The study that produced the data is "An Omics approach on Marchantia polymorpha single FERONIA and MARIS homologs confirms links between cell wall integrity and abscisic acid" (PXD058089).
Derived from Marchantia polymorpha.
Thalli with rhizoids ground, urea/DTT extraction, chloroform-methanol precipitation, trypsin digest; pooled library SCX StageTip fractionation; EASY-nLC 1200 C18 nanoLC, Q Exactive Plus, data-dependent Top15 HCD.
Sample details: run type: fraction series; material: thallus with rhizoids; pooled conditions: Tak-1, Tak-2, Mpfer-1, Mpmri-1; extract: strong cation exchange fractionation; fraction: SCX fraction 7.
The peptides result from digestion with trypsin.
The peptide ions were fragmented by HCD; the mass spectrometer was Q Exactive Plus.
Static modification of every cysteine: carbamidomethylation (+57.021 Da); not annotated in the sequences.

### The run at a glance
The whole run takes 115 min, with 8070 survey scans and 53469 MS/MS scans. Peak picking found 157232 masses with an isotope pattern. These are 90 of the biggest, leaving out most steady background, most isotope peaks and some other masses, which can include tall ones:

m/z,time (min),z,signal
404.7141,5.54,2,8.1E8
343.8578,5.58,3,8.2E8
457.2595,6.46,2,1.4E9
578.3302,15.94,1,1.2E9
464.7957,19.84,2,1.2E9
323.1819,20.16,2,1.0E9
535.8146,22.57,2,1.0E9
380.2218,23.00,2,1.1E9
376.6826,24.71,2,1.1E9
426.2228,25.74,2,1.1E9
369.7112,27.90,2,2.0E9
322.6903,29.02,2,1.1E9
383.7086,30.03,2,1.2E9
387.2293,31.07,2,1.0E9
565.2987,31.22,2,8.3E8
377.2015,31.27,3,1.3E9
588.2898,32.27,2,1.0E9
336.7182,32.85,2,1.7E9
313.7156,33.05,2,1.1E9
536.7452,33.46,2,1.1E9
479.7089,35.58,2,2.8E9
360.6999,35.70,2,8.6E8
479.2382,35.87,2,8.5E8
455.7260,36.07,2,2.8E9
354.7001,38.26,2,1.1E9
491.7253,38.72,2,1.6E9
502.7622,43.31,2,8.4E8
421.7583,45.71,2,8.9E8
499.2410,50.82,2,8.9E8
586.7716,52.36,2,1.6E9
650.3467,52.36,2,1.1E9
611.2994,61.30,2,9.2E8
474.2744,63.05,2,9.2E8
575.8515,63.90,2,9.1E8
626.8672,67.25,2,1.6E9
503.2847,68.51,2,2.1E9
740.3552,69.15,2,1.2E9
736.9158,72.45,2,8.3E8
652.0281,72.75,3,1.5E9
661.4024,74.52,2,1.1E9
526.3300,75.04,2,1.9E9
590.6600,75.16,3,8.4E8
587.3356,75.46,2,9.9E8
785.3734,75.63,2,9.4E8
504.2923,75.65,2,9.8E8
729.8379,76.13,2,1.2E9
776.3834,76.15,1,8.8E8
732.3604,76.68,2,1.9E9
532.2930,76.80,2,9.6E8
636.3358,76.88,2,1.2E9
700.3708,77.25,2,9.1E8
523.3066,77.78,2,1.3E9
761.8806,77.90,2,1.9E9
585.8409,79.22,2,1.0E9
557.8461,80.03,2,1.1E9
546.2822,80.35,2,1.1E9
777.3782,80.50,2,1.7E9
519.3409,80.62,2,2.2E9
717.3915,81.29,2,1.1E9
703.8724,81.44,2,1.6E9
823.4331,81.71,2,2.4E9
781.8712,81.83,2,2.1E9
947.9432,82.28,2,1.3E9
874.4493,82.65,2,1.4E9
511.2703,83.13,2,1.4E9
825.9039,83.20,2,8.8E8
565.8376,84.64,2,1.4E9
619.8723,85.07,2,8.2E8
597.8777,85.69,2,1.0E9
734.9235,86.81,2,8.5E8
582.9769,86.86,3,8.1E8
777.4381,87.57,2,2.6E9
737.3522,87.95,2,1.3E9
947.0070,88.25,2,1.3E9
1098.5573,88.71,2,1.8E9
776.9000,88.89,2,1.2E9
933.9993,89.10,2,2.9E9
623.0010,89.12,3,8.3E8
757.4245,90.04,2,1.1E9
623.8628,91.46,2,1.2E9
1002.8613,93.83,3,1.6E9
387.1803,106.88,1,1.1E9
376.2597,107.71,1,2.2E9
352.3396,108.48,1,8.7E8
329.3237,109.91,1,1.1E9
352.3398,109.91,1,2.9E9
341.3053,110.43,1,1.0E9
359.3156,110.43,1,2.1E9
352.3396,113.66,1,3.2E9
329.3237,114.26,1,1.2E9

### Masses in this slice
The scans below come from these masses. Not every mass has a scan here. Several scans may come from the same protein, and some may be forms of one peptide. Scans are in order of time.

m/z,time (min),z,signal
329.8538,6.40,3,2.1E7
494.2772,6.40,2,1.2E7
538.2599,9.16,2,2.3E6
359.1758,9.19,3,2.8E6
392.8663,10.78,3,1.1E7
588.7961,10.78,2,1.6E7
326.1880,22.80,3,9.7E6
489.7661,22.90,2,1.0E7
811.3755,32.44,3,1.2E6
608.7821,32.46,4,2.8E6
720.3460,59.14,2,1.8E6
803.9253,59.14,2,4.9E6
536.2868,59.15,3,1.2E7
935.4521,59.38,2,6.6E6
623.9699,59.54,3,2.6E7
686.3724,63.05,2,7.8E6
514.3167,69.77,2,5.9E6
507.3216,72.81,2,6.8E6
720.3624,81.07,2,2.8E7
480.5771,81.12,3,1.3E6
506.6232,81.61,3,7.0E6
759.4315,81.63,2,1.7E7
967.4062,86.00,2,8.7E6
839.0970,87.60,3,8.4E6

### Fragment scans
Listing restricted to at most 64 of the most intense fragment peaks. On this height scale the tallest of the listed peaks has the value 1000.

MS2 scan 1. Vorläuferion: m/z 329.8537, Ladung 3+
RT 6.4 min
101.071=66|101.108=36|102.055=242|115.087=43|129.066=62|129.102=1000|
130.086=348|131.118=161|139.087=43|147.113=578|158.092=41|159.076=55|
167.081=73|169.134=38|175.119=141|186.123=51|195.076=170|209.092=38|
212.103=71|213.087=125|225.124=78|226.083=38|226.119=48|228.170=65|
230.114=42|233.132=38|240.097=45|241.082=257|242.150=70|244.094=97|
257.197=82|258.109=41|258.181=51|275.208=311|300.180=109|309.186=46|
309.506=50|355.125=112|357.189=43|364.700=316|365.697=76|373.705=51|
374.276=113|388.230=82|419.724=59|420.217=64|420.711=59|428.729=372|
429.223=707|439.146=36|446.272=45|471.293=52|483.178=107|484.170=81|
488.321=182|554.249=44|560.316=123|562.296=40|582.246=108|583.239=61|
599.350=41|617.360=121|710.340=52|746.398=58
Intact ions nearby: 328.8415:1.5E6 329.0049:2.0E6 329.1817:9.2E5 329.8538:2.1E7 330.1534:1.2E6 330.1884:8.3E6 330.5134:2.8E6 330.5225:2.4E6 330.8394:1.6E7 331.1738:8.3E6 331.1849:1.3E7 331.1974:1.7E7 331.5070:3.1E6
Fragment assignments: 147.113 [y1 +K], 275.208 [y2 +K], 374.276 [y3 +V], 488.321 [y4 +N], 617.360 [y5 +E], 309.186 [y5^2], 746.398 [y6 +E], 373.705 [y6^2], 242.150 [b2 +IQ], 129.102 [y1-H2O], 130.086 [y1-NH3], 257.197 [y2-H2O], 258.181 [y2-NH3], 471.293 [y4-NH3], 599.350 [y5-H2O], 300.180 [y5-H2O^2], 364.700 [y6-H2O^2], 428.729 [y7-H2O^2], 429.223 [y7-NH3^2], 225.124 [b2-NH3], 226.083 [int EN-H2O], 228.170 [int VK], 230.114 [int QE-CO], 240.097 [int QE-H2O], 244.094 [int EN], 258.109 [int QE], 101.071 [Q immonium], 101.108 [K immonium], 102.055 [E immonium]
Peptide call: IQEENVKK (prob. 99%)

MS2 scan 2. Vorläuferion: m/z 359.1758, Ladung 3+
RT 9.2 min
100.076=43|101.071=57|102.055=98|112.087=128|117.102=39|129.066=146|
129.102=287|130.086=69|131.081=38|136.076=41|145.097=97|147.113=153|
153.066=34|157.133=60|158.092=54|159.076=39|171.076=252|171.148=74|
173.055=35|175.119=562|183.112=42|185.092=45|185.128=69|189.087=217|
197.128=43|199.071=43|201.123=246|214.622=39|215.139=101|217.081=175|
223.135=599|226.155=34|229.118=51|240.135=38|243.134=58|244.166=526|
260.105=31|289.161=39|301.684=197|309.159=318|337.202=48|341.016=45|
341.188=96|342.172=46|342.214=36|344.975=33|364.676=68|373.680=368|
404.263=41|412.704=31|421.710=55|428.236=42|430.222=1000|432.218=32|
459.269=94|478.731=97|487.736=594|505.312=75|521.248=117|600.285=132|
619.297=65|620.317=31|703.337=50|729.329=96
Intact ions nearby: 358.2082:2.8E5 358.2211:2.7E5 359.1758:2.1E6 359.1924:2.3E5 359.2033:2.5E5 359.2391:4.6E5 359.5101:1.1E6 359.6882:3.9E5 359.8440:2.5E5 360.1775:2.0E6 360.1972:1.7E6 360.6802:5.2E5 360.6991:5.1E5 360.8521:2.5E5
Fragment assignments: 175.119 [y1 +R], 223.135 [y3^2 +NR], 309.159 [y5^2 +GD], 373.680 [y6^2 +E], 430.222 [y7^2 +L], 487.736 [y8^2 +D], 217.081 [b2 +TD], 158.092 [y1-NH3], 428.236 [y3-NH3], 214.622 [y3-NH3^2], 600.285 [y5-NH3], 729.329 [y6-NH3], 364.676 [y6-H2O^2], 421.710 [y7-NH3^2], 478.731 [y8-H2O^2], 199.071 [b2-H2O], 189.087 [a2], 173.055 [int GD], 201.123 [int DL-CO], 215.139 [int LE-CO], 229.118 [int DL], 243.134 [int LE], 102.055 [E immonium], 112.087 [R-NH3 immonium]
Peptide call: TDLEGDNRR (prob. 99%)

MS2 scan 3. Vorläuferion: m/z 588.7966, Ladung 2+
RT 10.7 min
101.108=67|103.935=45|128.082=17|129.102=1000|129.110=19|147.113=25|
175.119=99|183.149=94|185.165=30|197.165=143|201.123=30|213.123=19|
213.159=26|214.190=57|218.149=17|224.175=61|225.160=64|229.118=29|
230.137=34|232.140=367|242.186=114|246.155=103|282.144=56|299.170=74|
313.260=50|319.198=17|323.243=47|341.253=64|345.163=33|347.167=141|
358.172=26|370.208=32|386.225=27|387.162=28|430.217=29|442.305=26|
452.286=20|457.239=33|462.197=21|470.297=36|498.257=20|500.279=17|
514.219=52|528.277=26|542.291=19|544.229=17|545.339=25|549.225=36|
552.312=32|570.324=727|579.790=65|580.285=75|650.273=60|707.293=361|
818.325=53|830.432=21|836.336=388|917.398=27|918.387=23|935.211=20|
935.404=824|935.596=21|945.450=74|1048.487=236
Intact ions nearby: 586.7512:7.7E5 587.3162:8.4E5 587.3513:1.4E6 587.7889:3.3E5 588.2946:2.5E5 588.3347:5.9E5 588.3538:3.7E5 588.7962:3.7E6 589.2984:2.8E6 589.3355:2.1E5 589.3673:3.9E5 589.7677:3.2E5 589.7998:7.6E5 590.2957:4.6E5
Fragment assignments: 175.119 [y1 +R], 232.140 [y2 +G], 347.167 [y3 +D], 462.197 [y4 +D], 549.225 [y5 +S], 650.273 [y6 +T], 707.293 [y7 +G], 836.336 [y8 +E], 935.404 [y9 +V], 1048.487 [y10 +I], 242.186 [b2 +KI], 341.253 [b3 +V], 470.297 [b4 +E], 830.432 [b8], 945.450 [b9 +D], 818.325 [y8-H2O], 917.398 [y9-H2O], 918.387 [y9-NH3], 224.175 [b2-H2O], 225.160 [b2-NH3], 323.243 [b3-H2O], 452.286 [b4-H2O], 101.108 [a1], 214.190 [a2], 313.260 [a3], 442.305 [a4], 579.790 [parent-H2O^2], 580.285 [parent-NH3^2], 185.165 [int IV-CO], 201.123 [int VE-CO], 213.159 [int IV], 229.118 [int VE]
Peptide call: KIVEGTSDDGR (prob. 99%)

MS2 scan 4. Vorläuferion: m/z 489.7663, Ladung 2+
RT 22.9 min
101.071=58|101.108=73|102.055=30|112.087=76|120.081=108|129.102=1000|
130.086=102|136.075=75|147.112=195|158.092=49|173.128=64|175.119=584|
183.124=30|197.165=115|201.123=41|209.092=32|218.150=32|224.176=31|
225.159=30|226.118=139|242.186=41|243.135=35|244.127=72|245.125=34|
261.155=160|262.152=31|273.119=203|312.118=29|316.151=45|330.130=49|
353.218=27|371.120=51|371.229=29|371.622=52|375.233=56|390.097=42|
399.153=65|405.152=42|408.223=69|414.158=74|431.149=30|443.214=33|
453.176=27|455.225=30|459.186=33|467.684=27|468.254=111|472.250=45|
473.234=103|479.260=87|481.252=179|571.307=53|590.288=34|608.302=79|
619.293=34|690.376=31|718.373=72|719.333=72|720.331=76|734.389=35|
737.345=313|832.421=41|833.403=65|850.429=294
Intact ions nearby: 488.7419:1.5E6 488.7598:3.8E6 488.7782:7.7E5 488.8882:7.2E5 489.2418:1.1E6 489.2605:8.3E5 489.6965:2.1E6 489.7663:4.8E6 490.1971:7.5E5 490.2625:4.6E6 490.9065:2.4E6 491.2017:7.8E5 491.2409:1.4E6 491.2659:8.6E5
Fragment assignments: 147.112 [y1 +K], 261.155 [y2 +N], 408.223 [y3 +F], 479.260 [y4 +A], 608.302 [y5 +E], 737.345 [y6 +E], 850.429 [y7 +L], 242.186 [b2 +KL], 371.229 [b3 +E], 571.307 [b5 +EA], 718.373 [b6 +F], 832.421 [b7 +N], 129.102 [y1-H2O], 130.086 [y1-NH3], 244.127 [y2-NH3], 590.288 [y5-H2O], 719.333 [y6-H2O], 833.403 [y7-NH3], 224.176 [b2-H2O], 225.159 [b2-NH3], 353.218 [b3-H2O], 101.108 [a1], 690.376 [a6], 481.252 [parent-NH3^2], 312.118 [int EEA-H2O], 330.130 [int EEA], 443.214 [int LEEA], 102.055 [E immonium], 120.081 [F immonium]
Peptide call: KLEEAFNK (prob. 99%)

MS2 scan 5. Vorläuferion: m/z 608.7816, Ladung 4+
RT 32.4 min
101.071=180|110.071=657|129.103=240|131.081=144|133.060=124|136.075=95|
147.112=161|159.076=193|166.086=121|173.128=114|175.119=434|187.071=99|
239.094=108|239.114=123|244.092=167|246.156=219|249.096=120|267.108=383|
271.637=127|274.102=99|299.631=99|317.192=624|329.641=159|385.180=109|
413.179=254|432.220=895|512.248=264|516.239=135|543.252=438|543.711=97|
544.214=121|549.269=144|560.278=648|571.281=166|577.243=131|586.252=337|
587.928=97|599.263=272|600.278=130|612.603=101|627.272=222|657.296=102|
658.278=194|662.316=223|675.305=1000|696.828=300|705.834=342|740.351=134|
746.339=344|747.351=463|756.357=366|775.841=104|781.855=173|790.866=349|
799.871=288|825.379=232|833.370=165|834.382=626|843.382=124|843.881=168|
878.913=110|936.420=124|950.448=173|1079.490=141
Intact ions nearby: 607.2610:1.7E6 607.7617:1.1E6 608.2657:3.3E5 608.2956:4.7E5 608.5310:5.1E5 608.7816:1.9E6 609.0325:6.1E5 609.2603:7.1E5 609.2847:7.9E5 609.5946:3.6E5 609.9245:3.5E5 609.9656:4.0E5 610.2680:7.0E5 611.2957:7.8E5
Fragment assignments: 175.119 [y1 +R], 246.156 [y2 +A], 317.192 [y3 +A], 432.220 [y4 +D], 560.278 [y5 +Q], 675.305 [y6 +D], 746.339 [y7 +A], 833.370 [y8 +S], 413.179 [b4], 512.248 [b5 +V], 627.272 [b6 +D], 740.351 [b7 +L], 549.269 [b10^2 +NSR], 662.316 [b12^2 +PE], 705.834 [b13^2 +S], 756.357 [b14^2 +T], 799.871 [b15^2 +S], 843.382 [b16^2 +S], 878.913 [b17^2 +A], 936.420 [b18^2 +D], 543.252 [y5-NH3], 271.637 [y5-H2O^2], 657.296 [y6-H2O], 658.278 [y6-NH3], 329.641 [y6-NH3^2], 696.828 [b13-H2O^2], 747.351 [b14-H2O^2], 790.866 [b15-H2O^2], 834.382 [b16-H2O^2], 385.180 [a4], 131.081 [int SA-CO], 159.076 [int SA], 187.071 [int AD], 244.092 [int DQ], 274.102 [int SAD], 101.071 [Q immonium], 110.071 [H immonium], 843.881 [b16^2 iso1]
Peptide call: TSSHVDLNSRPESTSSADQDAAR via the M+1 peak (prob. 99%)

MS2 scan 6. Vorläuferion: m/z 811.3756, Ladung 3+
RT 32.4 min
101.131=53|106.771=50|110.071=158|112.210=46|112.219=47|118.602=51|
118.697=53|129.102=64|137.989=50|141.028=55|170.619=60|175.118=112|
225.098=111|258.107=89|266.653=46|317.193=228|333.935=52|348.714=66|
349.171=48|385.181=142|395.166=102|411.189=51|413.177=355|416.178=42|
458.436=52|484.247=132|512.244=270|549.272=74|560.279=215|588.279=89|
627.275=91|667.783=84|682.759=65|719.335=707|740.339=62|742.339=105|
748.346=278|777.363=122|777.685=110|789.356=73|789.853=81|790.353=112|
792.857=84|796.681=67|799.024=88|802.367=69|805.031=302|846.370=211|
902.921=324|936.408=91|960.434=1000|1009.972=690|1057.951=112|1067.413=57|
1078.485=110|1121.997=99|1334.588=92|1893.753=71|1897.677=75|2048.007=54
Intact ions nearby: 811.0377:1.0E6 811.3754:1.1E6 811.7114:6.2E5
Fragment assignments: 175.118 [y1 +R], 317.193 [y3 +AA], 560.279 [y5 +QD], 1334.588 [y13], 667.783 [y13^2], 789.356 [y15^2 +SR], 846.370 [y16^2 +N], 902.921 [y17^2 +L], 960.434 [y18^2 +D], 1009.972 [y19^2 +V], 1078.485 [y20^2 +H], 719.335 [y20^3], 1121.997 [y21^2 +S], 748.346 [y21^3], 413.177 [b4], 512.244 [b5 +V], 627.275 [b6 +D], 549.272 [b10^2], 936.408 [b18^2], 1057.951 [b20^2 +QD], 258.107 [b3-H2O], 395.166 [b4-H2O], 385.181 [a4], 484.247 [a5], 805.031 [parent-H2O^3], 225.098 [int SH], 110.071 [H immonium], 789.853 [y15^2 iso1], 790.353 [y15^2 iso2]
Peptide call: TSSHVDLNSRPESTSSADQDAAR via the M+1 peak (prob. 99%)

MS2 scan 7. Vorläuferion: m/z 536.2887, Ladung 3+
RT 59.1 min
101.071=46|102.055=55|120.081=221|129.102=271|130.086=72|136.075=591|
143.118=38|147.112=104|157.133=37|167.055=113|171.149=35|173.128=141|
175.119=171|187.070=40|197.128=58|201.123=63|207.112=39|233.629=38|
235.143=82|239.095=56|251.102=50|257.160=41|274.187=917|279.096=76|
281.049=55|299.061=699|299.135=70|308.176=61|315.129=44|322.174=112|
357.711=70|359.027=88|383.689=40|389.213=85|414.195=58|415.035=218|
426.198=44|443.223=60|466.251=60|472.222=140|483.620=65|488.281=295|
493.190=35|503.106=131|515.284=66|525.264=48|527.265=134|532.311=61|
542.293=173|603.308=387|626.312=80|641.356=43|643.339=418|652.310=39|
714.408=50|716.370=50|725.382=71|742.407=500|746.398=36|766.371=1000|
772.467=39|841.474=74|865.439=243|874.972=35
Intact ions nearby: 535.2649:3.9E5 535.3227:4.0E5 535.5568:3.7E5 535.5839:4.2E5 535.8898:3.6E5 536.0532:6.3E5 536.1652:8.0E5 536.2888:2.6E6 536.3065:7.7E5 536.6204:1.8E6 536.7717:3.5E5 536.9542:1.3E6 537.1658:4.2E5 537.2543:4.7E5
Fragment assignments: 175.119 [y1 +R], 274.187 [y2 +V], 389.213 [y3 +D], 488.281 [y4 +V], 603.308 [y5 +D], 766.371 [y6 +Y], 383.689 [y6^2], 865.439 [y7 +V], 201.123 [b2 +SL], 515.284 [b5 +KGE], 643.339 [b6 +Q], 322.174 [b6^2], 742.407 [b7 +V], 841.474 [b8 +V], 257.160 [y2-NH3], 626.312 [b6-NH3], 725.382 [b7-NH3], 173.128 [a2], 714.408 [a7], 187.070 [int GE], 251.102 [int YD-CO], 279.096 [int YD], 315.129 [int GEQ], 414.195 [int GEQV], 443.223 [int KGEQ], 493.190 [int YDVD], 101.071 [Q immonium], 102.055 [E immonium], 136.075 [Y immonium]
Peptide call: SLKGEQVVYDVDVR (prob. 99%)

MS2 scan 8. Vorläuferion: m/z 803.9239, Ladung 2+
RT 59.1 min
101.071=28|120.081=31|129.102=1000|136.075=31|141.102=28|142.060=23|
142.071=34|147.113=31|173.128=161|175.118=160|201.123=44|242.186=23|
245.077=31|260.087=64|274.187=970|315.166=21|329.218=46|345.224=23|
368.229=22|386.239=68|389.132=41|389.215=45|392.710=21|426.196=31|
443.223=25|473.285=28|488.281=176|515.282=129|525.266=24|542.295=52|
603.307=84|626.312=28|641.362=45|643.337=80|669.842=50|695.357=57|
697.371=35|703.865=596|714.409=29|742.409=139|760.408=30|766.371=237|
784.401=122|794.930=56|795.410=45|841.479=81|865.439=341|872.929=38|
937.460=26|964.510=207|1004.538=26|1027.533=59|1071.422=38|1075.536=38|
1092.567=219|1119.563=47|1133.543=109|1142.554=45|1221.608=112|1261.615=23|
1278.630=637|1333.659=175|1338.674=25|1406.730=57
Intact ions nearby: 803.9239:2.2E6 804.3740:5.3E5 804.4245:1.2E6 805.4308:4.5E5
The same neutral mass as scan 7, in a different charge state and at about the same time. The peaks in common include that scan's b8, y1, y2, y3, y4, y5, y6 and y7.
Fragment assignments: 175.118 [y1 +R], 274.187 [y2 +V], 389.215 [y3 +D], 488.281 [y4 +V], 603.307 [y5 +D], 766.371 [y6 +Y], 865.439 [y7 +V], 964.510 [y8 +V], 1092.567 [y9 +Q], 1221.608 [y10 +E], 1278.630 [y11 +G], 1406.730 [y12 +K], 703.865 [y12^2], 760.408 [y13^2 +L], 201.123 [b2 +SL], 329.218 [b3 +K], 386.239 [b4 +G], 515.282 [b5 +E], 643.337 [b6 +Q], 742.409 [b7 +V], 841.479 [b8 +V], 1004.538 [b9 +Y], 1119.563 [b10 +D], 1333.659 [b12 +VD], 1075.536 [y9-NH3], 695.357 [y12-NH3^2], 368.229 [b4-H2O], 626.312 [b6-NH3], 173.128 [a2], 714.409 [a7], 795.410 [parent-NH3^2], 242.186 [int LK], 315.166 [int KGE], 443.223 [int KGEQ], 101.071 [Q immonium], 136.075 [Y immonium]
Peptide call: SLKGEQVVYDVDVR (prob. 99%)
Apparently also in the isolation window: SGDEFEYKDPVDGSVSSHQGIR [z=3] - 260.087 [b3], 345.224 [y3], 389.132 [b4], 473.285 [y4], 697.371 [y6], 784.401 [y7], 1071.422 [b9], 1142.554 [y11], 1338.674 [y13]

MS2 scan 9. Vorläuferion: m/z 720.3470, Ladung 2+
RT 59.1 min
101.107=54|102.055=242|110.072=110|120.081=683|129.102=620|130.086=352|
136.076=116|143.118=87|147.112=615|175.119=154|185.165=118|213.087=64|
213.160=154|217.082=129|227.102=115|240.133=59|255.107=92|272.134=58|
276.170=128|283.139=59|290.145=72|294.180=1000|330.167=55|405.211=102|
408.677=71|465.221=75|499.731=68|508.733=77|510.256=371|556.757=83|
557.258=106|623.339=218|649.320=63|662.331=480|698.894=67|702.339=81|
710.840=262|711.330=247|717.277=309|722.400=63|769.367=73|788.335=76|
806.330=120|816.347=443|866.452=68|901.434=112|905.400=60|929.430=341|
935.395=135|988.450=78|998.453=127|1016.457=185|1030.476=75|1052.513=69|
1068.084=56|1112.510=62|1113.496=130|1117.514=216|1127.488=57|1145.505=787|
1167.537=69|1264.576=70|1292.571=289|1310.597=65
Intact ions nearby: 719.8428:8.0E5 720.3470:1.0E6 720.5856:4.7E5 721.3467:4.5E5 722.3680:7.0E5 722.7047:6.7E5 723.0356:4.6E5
Fragment assignments: 147.112 [y1 +K], 294.180 [y2 +F], 510.256 [y4 +SE], 623.339 [y5 +L], 722.400 [y6 +V], 1052.513 [y9 +SNE], 1167.537 [y10 +D], 662.331 [y11^2 +R], 272.134 [b2 +DR], 717.277 [b6], 816.347 [b7 +V], 408.677 [b7^2], 929.430 [b8 +L], 465.221 [b8^2], 1016.457 [b9 +S], 508.733 [b9^2], 1145.505 [b10 +E], 1292.571 [b11 +F], 129.102 [y1-H2O], 130.086 [y1-NH3], 276.170 [y2-H2O], 405.211 [y3-H2O], 255.107 [b2-NH3], 998.453 [b9-H2O], 499.731 [b9-H2O^2], 1127.488 [b10-H2O], 901.434 [a8], 1117.514 [a10], 1264.576 [a11], 710.840 [parent-H2O^2], 711.330 [parent-NH3^2], 185.165 [int VL-CO], 213.160 [int VL], 217.082 [int SE], 330.167 [int LSE], 101.107 [K immonium], 102.055 [E immonium], 120.081 [F immonium]
Peptide call: DRDSNEVLSEFK via the M+1 peak (prob. 99%)

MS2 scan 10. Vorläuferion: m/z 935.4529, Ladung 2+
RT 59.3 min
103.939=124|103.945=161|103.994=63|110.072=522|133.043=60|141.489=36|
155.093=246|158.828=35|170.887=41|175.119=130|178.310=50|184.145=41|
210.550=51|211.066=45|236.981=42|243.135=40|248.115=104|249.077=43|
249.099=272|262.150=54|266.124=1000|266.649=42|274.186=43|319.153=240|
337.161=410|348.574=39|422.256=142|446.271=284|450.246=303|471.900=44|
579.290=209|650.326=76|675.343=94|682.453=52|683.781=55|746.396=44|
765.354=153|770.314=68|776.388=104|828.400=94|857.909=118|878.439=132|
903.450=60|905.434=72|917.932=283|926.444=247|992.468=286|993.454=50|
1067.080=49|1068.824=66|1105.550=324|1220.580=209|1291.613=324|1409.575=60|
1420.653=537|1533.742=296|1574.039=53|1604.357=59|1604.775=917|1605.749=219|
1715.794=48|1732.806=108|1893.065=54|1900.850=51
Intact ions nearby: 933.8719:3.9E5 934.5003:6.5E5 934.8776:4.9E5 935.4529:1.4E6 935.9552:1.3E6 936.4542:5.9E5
Fragment assignments: 175.119 [y1 +R], 262.150 [y2 +S], 446.271 [y4 +AL], 675.343 [y6 +ND], 776.388 [y7 +T], 905.434 [y8 +E], 992.468 [y9 +S], 1105.550 [y10 +L], 1220.580 [y11 +D], 1291.613 [y12 +A], 1420.653 [y13 +E], 1533.742 [y14 +I], 1604.775 [y15 +A], 266.124 [b2 +HQ], 337.161 [b3 +A], 450.246 [b4 +I], 579.290 [b5 +E], 650.326 [b6 +A], 765.354 [b7 +D], 878.439 [b8 +L], 1715.794 [y16-NH3], 857.909 [y16-H2O^2], 248.115 [b2-H2O], 249.099 [b2-NH3], 319.153 [b3-H2O], 926.444 [parent-H2O^2], 243.135 [int IE], 110.072 [H immonium]
Peptide call: HQAIEADLSETNDALSR (prob. 99%)

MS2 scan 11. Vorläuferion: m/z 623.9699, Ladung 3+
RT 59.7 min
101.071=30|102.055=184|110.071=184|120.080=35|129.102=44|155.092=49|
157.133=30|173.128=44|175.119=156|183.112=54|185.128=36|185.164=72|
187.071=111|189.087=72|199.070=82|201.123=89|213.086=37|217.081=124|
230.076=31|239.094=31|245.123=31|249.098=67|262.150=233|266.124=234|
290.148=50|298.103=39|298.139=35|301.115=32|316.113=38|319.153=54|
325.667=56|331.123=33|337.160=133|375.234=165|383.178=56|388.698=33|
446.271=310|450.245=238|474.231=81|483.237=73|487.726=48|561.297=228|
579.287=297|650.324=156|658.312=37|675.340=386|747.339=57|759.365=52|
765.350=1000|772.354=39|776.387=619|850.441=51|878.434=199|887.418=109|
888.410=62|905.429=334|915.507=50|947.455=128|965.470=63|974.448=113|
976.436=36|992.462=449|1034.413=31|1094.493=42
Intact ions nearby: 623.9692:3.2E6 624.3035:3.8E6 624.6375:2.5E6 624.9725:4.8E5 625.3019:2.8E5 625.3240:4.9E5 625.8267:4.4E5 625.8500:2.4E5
Same neutral mass as scan 10, at another charge and at about the same time. Shared peaks include that scan's b8, y1, y2, y4, y6, y7, y8 and y9.
Fragment assignments: 175.119 [y1 +R], 262.150 [y2 +S], 375.234 [y3 +L], 446.271 [y4 +A], 561.297 [y5 +D], 675.340 [y6 +N], 776.387 [y7 +T], 388.698 [y7^2], 905.429 [y8 +E], 992.462 [y9 +S], 266.124 [b2 +HQ], 337.160 [b3 +A], 450.245 [b4 +I], 579.287 [b5 +E], 290.148 [b5^2], 650.324 [b6 +A], 325.667 [b6^2], 765.350 [b7 +D], 383.178 [b7^2], 878.434 [b8 +L], 965.470 [b9 +S], 483.237 [b9^2], 245.123 [y2-NH3], 658.312 [y6-NH3], 759.365 [y7-NH3], 887.418 [y8-H2O], 888.410 [y8-NH3], 974.448 [y9-H2O], 487.726 [y9-H2O^2], 249.098 [b2-NH3], 319.153 [b3-H2O], 747.339 [b7-H2O], 947.455 [b9-H2O], 474.231 [b9-H2O^2], 850.441 [a8], 157.133 [int AI-CO], 173.128 [int LS-CO], 183.112 [int LS-H2O], 185.128 [int AI], 187.071 [int AD], 189.087 [int SE-CO], 199.070 [int SE-H2O], 201.123 [int LS], 217.081 [int SE], 230.076 [int ND], 298.103 [int EAD-H2O], 301.115 [int NDA], 316.113 [int EAD], 331.123 [int TND], 101.071 [Q immonium], 102.055 [E immonium], 110.071 [H immonium]
Peptide call: HQAIEADLSETNDALSR (prob. 99%)

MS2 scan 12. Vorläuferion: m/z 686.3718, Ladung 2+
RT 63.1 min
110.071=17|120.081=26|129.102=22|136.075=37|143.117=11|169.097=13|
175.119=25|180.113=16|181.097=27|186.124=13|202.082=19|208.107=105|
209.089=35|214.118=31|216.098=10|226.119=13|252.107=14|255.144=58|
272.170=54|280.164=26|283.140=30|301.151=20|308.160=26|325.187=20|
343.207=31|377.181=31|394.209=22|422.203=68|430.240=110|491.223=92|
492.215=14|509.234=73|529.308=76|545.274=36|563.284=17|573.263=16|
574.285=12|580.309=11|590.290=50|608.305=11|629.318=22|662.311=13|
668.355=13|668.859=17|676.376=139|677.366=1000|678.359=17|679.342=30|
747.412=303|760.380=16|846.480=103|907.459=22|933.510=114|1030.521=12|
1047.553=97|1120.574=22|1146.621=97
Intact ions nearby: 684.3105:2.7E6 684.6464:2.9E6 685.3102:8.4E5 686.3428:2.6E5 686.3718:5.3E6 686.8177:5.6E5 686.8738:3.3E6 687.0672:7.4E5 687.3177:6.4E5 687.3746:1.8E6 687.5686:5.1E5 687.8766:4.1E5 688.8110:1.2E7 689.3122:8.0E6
Fragment assignments: 175.119 [y1 +R], 272.170 [y2 +P], 343.207 [y3 +A], 430.240 [y4 +S], 529.308 [y5 +V], 676.376 [y6 +F], 747.412 [y7 +A], 846.480 [y8 +V], 933.510 [y9 +S], 1047.553 [y10 +N], 1146.621 [y11 +V], 226.119 [b2 +QP], 325.187 [b3 +V], 255.144 [y2-NH3], 1030.521 [y10-NH3], 208.107 [b2-H2O], 209.089 [b2-NH3], 308.160 [b3-NH3], 422.203 [b4-NH3], 509.234 [b5-NH3], 608.305 [b6-NH3], 678.359 [b7-H2O], 679.342 [b7-NH3], 677.366 [parent-H2O^2], 169.097 [int AP], 186.124 [int VN-CO], 202.082 [int NS], 214.118 [int VN], 283.140 [int VNS-H2O], 301.151 [int VNS], 120.081 [F immonium]
Peptide call: QPVNSVAFVSAPR (prob. 99%)

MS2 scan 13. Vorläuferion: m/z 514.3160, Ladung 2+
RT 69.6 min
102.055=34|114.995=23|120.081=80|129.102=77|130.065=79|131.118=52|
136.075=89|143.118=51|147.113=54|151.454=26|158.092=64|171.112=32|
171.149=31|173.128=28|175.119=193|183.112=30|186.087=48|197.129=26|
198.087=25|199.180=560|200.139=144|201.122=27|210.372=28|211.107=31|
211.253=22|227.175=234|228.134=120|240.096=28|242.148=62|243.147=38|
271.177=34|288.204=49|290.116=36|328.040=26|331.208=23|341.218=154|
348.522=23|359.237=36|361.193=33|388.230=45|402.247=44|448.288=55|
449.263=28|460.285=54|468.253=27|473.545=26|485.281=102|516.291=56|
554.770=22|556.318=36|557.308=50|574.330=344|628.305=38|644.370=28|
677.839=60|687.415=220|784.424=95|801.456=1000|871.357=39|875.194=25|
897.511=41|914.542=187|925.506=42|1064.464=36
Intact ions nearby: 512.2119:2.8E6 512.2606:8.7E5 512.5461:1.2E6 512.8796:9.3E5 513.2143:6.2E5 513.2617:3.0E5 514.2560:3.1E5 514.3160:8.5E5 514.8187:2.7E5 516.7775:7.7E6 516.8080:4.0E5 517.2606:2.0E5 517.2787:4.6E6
Fragment assignments: 175.119 [y1 +R], 288.204 [y2 +L], 359.237 [y3 +A], 460.285 [y4 +T], 574.330 [y5 +N], 687.415 [y6 +I], 801.456 [y7 +N], 914.542 [y8 +L], 227.175 [b2 +IL], 341.218 [b3 +N], 158.092 [y1-NH3], 271.177 [y2-NH3], 556.318 [y5-H2O], 557.308 [y5-NH3], 784.424 [y7-NH3], 897.511 [y8-NH3], 449.263 [y8-NH3^2], 199.180 [a2], 200.139 [int LN-CO], 228.134 [int LN]
Peptide call: ILNINTALR (prob. 99%)

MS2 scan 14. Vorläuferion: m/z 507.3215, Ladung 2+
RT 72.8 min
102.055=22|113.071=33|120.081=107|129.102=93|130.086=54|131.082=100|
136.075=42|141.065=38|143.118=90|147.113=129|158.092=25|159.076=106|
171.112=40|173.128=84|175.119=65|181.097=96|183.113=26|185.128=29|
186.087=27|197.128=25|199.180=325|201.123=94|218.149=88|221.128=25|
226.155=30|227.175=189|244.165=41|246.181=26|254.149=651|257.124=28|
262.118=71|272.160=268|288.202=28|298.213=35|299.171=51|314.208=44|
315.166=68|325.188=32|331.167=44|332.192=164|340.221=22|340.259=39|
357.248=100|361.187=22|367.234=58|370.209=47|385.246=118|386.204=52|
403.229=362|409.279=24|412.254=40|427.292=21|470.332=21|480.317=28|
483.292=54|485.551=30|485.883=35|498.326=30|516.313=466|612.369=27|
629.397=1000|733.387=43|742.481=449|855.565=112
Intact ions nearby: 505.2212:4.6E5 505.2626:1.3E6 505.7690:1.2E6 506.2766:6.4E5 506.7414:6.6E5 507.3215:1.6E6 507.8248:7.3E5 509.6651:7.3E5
Fragment assignments: 147.113 [y1 +K], 218.149 [y2 +A], 332.192 [y3 +N], 403.229 [y4 +A], 516.313 [y5 +L], 629.397 [y6 +L], 742.481 [y7 +I], 855.565 [y8 +L], 159.076 [b2 +AS], 272.160 [b3 +L], 385.246 [b4 +I], 498.326 [b5 +L], 129.102 [y1-H2O], 130.086 [y1-NH3], 201.123 [y2-NH3], 315.166 [y3-NH3], 386.204 [y4-NH3], 612.369 [y6-NH3], 141.065 [b2-H2O], 254.149 [b3-H2O], 367.234 [b4-H2O], 480.317 [b5-H2O], 131.082 [a2], 244.165 [a3], 357.248 [a4], 470.332 [a5], 158.092 [int AN-CO], 185.128 [int LA], 186.087 [int AN], 199.180 [int LI-CO], 227.175 [int LI], 257.124 [int ANA], 298.213 [int LLA], 299.171 [int LAN], 314.208 [int SLI], 340.259 [int LIL], 370.209 [int LANA], 412.254 [int LLAN], 427.292 [int SLIL]
Peptide call: ASLILLANAK (prob. 99%)

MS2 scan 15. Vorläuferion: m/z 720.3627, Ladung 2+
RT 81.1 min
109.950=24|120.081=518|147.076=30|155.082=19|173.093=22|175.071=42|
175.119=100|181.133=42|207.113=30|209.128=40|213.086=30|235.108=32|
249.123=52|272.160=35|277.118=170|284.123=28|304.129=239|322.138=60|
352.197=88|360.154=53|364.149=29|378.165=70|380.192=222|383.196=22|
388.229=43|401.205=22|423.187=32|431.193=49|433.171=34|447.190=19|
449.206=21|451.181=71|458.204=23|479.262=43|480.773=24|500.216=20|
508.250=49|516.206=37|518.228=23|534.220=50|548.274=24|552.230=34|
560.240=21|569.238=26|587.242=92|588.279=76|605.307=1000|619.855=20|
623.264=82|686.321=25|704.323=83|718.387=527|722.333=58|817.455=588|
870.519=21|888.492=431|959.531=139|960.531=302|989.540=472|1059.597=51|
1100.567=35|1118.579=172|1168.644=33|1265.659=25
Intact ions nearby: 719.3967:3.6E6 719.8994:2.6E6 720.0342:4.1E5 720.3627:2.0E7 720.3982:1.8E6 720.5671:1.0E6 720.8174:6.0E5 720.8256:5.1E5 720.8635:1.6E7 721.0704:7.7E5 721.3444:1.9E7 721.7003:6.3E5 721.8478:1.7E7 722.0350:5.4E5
Fragment assignments: 175.119 [y1 +R], 508.250 [y4 +GFE], 605.307 [y5 +P], 718.387 [y6 +I], 817.455 [y7 +V], 888.492 [y8 +A], 989.540 [y9 +T], 1118.579 [y10 +E], 1265.659 [y11 +F], 175.071 [b2 +SS], 322.138 [b3 +F], 451.181 [b4 +E], 552.230 [b5 +T], 623.264 [b6 +A], 722.333 [b7 +V], 588.279 [y5-NH3], 1100.567 [y10-H2O], 304.129 [b3-H2O], 433.171 [b4-H2O], 534.220 [b5-H2O], 704.323 [b7-H2O], 147.076 [a2], 423.187 [a4], 155.082 [int PG], 173.093 [int TA], 207.113 [int SF-CO], 235.108 [int SF], 249.123 [int FE-CO], 272.160 [int TAV], 277.118 [int FE], 360.154 [int FET-H2O], 364.149 [int SFE], 378.165 [int FET], 401.205 [int ETAV], 431.193 [int PGFE], 120.081 [F immonium]
Peptide call: SSFETAVIPGFER (prob. 99%)

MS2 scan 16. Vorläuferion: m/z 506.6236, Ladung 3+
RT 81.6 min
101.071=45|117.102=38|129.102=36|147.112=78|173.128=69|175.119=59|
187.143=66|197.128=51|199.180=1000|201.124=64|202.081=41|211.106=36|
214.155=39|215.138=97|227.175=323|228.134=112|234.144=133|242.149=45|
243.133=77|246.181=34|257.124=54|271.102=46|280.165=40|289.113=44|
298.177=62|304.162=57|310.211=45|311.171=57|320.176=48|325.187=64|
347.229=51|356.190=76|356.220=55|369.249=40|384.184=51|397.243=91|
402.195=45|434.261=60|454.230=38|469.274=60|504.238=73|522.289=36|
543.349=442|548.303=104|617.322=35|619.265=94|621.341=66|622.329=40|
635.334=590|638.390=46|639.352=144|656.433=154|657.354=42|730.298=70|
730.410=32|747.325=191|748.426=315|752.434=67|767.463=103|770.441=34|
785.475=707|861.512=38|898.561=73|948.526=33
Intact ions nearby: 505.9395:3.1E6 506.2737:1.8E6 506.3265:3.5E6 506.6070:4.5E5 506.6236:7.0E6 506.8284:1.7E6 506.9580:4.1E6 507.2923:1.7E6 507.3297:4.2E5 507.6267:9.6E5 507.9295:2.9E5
Fragment assignments: 147.112 [y1 +K], 234.144 [y2 +S], 347.229 [y3 +L], 434.261 [y4 +S], 548.303 [y5 +N], 635.334 [y6 +S], 748.426 [y7 +L], 861.512 [y8 +L], 948.526 [y9 +S], 228.134 [b2 +VQ], 356.190 [b3 +Q], 469.274 [b4 +L], 657.354 [b6 +TS], 770.441 [b7 +L], 129.102 [y1-H2O], 617.322 [y6-H2O], 730.410 [y7-H2O], 211.106 [b2-NH3], 639.352 [b6-H2O], 752.434 [b7-H2O], 271.102 [int SNS-H2O], 289.113 [int SNS], 402.195 [int LSNS], 101.071 [Q immonium]
Peptide call: VQQLTSLLSNSLSK (prob. 99%)

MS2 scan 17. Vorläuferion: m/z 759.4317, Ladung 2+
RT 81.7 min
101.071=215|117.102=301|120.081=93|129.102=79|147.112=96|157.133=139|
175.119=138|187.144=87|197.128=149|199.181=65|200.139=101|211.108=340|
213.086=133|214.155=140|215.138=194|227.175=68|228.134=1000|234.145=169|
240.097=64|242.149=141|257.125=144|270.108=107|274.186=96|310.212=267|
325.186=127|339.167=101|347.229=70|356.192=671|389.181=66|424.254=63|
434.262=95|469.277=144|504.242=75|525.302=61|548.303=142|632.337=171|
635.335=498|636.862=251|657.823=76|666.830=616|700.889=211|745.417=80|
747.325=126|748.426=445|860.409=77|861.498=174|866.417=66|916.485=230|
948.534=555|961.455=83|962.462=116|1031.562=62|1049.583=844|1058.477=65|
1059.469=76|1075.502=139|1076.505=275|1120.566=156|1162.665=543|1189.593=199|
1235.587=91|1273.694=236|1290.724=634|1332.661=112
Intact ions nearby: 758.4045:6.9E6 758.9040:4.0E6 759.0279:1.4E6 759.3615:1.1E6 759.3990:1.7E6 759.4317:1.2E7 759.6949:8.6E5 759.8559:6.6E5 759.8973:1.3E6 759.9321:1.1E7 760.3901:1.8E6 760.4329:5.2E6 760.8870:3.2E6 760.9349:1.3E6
Same neutral mass as scan 16, in a different charge state and at about the same time. The peaks in common include that scan's y2, y3, y4, y5, y6, y7, y8 and y9.
Fragment assignments: 147.112 [y1 +K], 234.145 [y2 +S], 347.229 [y3 +L], 434.262 [y4 +S], 548.303 [y5 +N], 635.335 [y6 +S], 748.426 [y7 +L], 861.498 [y8 +L], 948.534 [y9 +S], 1049.583 [y10 +T], 1162.665 [y11 +L], 1290.724 [y12 +Q], 228.134 [b2 +VQ], 356.192 [b3 +Q], 469.277 [b4 +L], 129.102 [y1-H2O], 1031.562 [y10-H2O], 1273.694 [y12-NH3], 636.862 [y12-H2O^2], 700.889 [y13-H2O^2], 211.108 [b2-NH3], 339.167 [b3-NH3], 200.139 [a2], 187.144 [int LT-CO], 197.128 [int LT-H2O], 199.181 [int LL-CO], 214.155 [int QL-CO], 215.138 [int LT], 227.175 [int LL], 242.149 [int QL], 257.125 [int QQ], 101.071 [Q immonium]
Peptide call: VQQLTSLLSNSLSK (prob. 99%)

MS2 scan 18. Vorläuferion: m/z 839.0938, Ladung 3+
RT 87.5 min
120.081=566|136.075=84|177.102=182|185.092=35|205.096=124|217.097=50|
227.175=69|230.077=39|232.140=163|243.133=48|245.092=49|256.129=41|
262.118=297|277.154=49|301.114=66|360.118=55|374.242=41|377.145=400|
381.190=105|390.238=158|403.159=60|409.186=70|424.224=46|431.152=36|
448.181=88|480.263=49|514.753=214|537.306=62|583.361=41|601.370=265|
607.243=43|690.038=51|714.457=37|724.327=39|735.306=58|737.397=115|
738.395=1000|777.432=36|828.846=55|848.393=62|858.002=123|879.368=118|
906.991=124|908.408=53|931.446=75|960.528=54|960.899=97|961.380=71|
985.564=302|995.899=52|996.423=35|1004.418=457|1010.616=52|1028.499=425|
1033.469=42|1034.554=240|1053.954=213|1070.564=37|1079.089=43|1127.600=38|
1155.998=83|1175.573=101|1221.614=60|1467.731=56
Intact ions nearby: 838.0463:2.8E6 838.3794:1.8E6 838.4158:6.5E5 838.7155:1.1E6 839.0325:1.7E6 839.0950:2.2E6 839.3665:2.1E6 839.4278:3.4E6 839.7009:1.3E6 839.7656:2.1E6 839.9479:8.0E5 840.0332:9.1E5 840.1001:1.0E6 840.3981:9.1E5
Fragment assignments: 601.370 [y5], 714.457 [y6 +L], 906.991 [y16^2], 1034.554 [y19^2 +PSA], 262.118 [b2 +FN], 377.145 [b3 +D], 448.181 [b4 +A], 390.238 [y3-NH3], 858.002 [y16-H3PO4^2], 985.564 [y19-H3PO4^2], 245.092 [b2-NH3], 360.118 [b3-NH3], 431.152 [b4-NH3], 1221.614 [b12-H2O], 256.129 [int APS], 301.114 [int NDA], 120.081 [F immonium]
Peptide call: FNDAPSAPSVRPVS(+79.97)PAQLPPFLK (prob. 85%); or none of these (prob. 15%)

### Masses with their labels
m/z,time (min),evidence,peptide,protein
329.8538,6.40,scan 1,IQEENVKK,Enhancer of mRNA-decapping protein 4 C-terminal domain-containing protein (A0A176WFF4)
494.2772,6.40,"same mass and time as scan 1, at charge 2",IQEENVKK,Enhancer of mRNA-decapping protein 4 C-terminal domain-containing protein (A0A176WFF4)
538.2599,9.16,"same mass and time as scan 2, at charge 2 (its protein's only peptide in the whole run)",TDLEGDNRR,Uncharacterized protein (A0A176WAA9) (rests on one peptide)
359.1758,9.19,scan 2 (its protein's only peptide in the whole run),TDLEGDNRR,Uncharacterized protein (A0A176WAA9) (rests on one peptide)
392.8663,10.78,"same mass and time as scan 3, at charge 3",KIVEGTSDDGR,Enhancer of mRNA-decapping protein 4 C-terminal domain-containing protein (A0A176WFF4)
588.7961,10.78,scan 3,KIVEGTSDDGR,Enhancer of mRNA-decapping protein 4 C-terminal domain-containing protein (A0A176WFF4)
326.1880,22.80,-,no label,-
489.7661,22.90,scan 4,KLEEAFNK,Enhancer of mRNA-decapping protein 4 C-terminal domain-containing protein (A0A176WFF4)
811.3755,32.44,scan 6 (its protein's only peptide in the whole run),TSSHVDLNSRPESTSSADQDAAR via the M+1 peak,Uncharacterized protein (A0A176WAA9) (rests on one peptide)
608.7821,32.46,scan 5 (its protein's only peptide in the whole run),TSSHVDLNSRPESTSSADQDAAR via the M+1 peak,Uncharacterized protein (A0A176WAA9) (rests on one peptide)
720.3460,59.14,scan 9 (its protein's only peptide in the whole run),DRDSNEVLSEFK via the M+1 peak,Uncharacterized protein (A0A176WAA9) (rests on one peptide)
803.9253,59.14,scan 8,SLKGEQVVYDVDVR,Enhancer of mRNA-decapping protein 4 C-terminal domain-containing protein (A0A176WFF4)
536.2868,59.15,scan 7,SLKGEQVVYDVDVR,Enhancer of mRNA-decapping protein 4 C-terminal domain-containing protein (A0A176WFF4)
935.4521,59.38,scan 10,HQAIEADLSETNDALSR,Enhancer of mRNA-decapping protein 4 C-terminal domain-containing protein (A0A176WFF4)
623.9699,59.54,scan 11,HQAIEADLSETNDALSR,Enhancer of mRNA-decapping protein 4 C-terminal domain-containing protein (A0A176WFF4)
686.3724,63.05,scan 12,QPVNSVAFVSAPR,Enhancer of mRNA-decapping protein 4 C-terminal domain-containing protein (A0A176WFF4)
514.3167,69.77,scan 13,ILNINTALR,Enhancer of mRNA-decapping protein 4 C-terminal domain-containing protein (A0A176WFF4)
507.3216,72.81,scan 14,ASLILLANAK,Enhancer of mRNA-decapping protein 4 C-terminal domain-containing protein (A0A176WFF4)
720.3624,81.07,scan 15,SSFETAVIPGFER,Enhancer of mRNA-decapping protein 4 C-terminal domain-containing protein (A0A176WFF4)
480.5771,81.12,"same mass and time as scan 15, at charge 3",SSFETAVIPGFER,Enhancer of mRNA-decapping protein 4 C-terminal domain-containing protein (A0A176WFF4)
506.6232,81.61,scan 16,VQQLTSLLSNSLSK,Enhancer of mRNA-decapping protein 4 C-terminal domain-containing protein (A0A176WFF4)
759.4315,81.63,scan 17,VQQLTSLLSNSLSK,Enhancer of mRNA-decapping protein 4 C-terminal domain-containing protein (A0A176WFF4)
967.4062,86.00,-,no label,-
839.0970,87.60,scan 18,FNDAPSAPSVRPVS(+79.97)PAQLPPFLK,Enhancer of mRNA-decapping protein 4 C-terminal domain-containing protein (A0A176WFF4)

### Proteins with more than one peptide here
- Scans 1, 3, 4, 7, 8, 10, 11, 12, 13, 14, 15, 16, 17 and 18: 11 peptides of Enhancer of mRNA-decapping protein 4 C-terminal domain-containing protein (AXG93_4421s1190, A0A176WFF4). These scans cover residues 285-298, 345-353, 389-399, 527-539, 607-616, 790-829, 1220-1227, 1235-1248, 1335-1347 and 1465-1472 of its 1590 residues.
- Scans 2, 5, 6 and 9: 3 peptides of Uncharacterized protein (AXG93_1433s1410, A0A176WAA9). These scans cover residues 276-284, 390-412 and 480-491 of its 631 residues.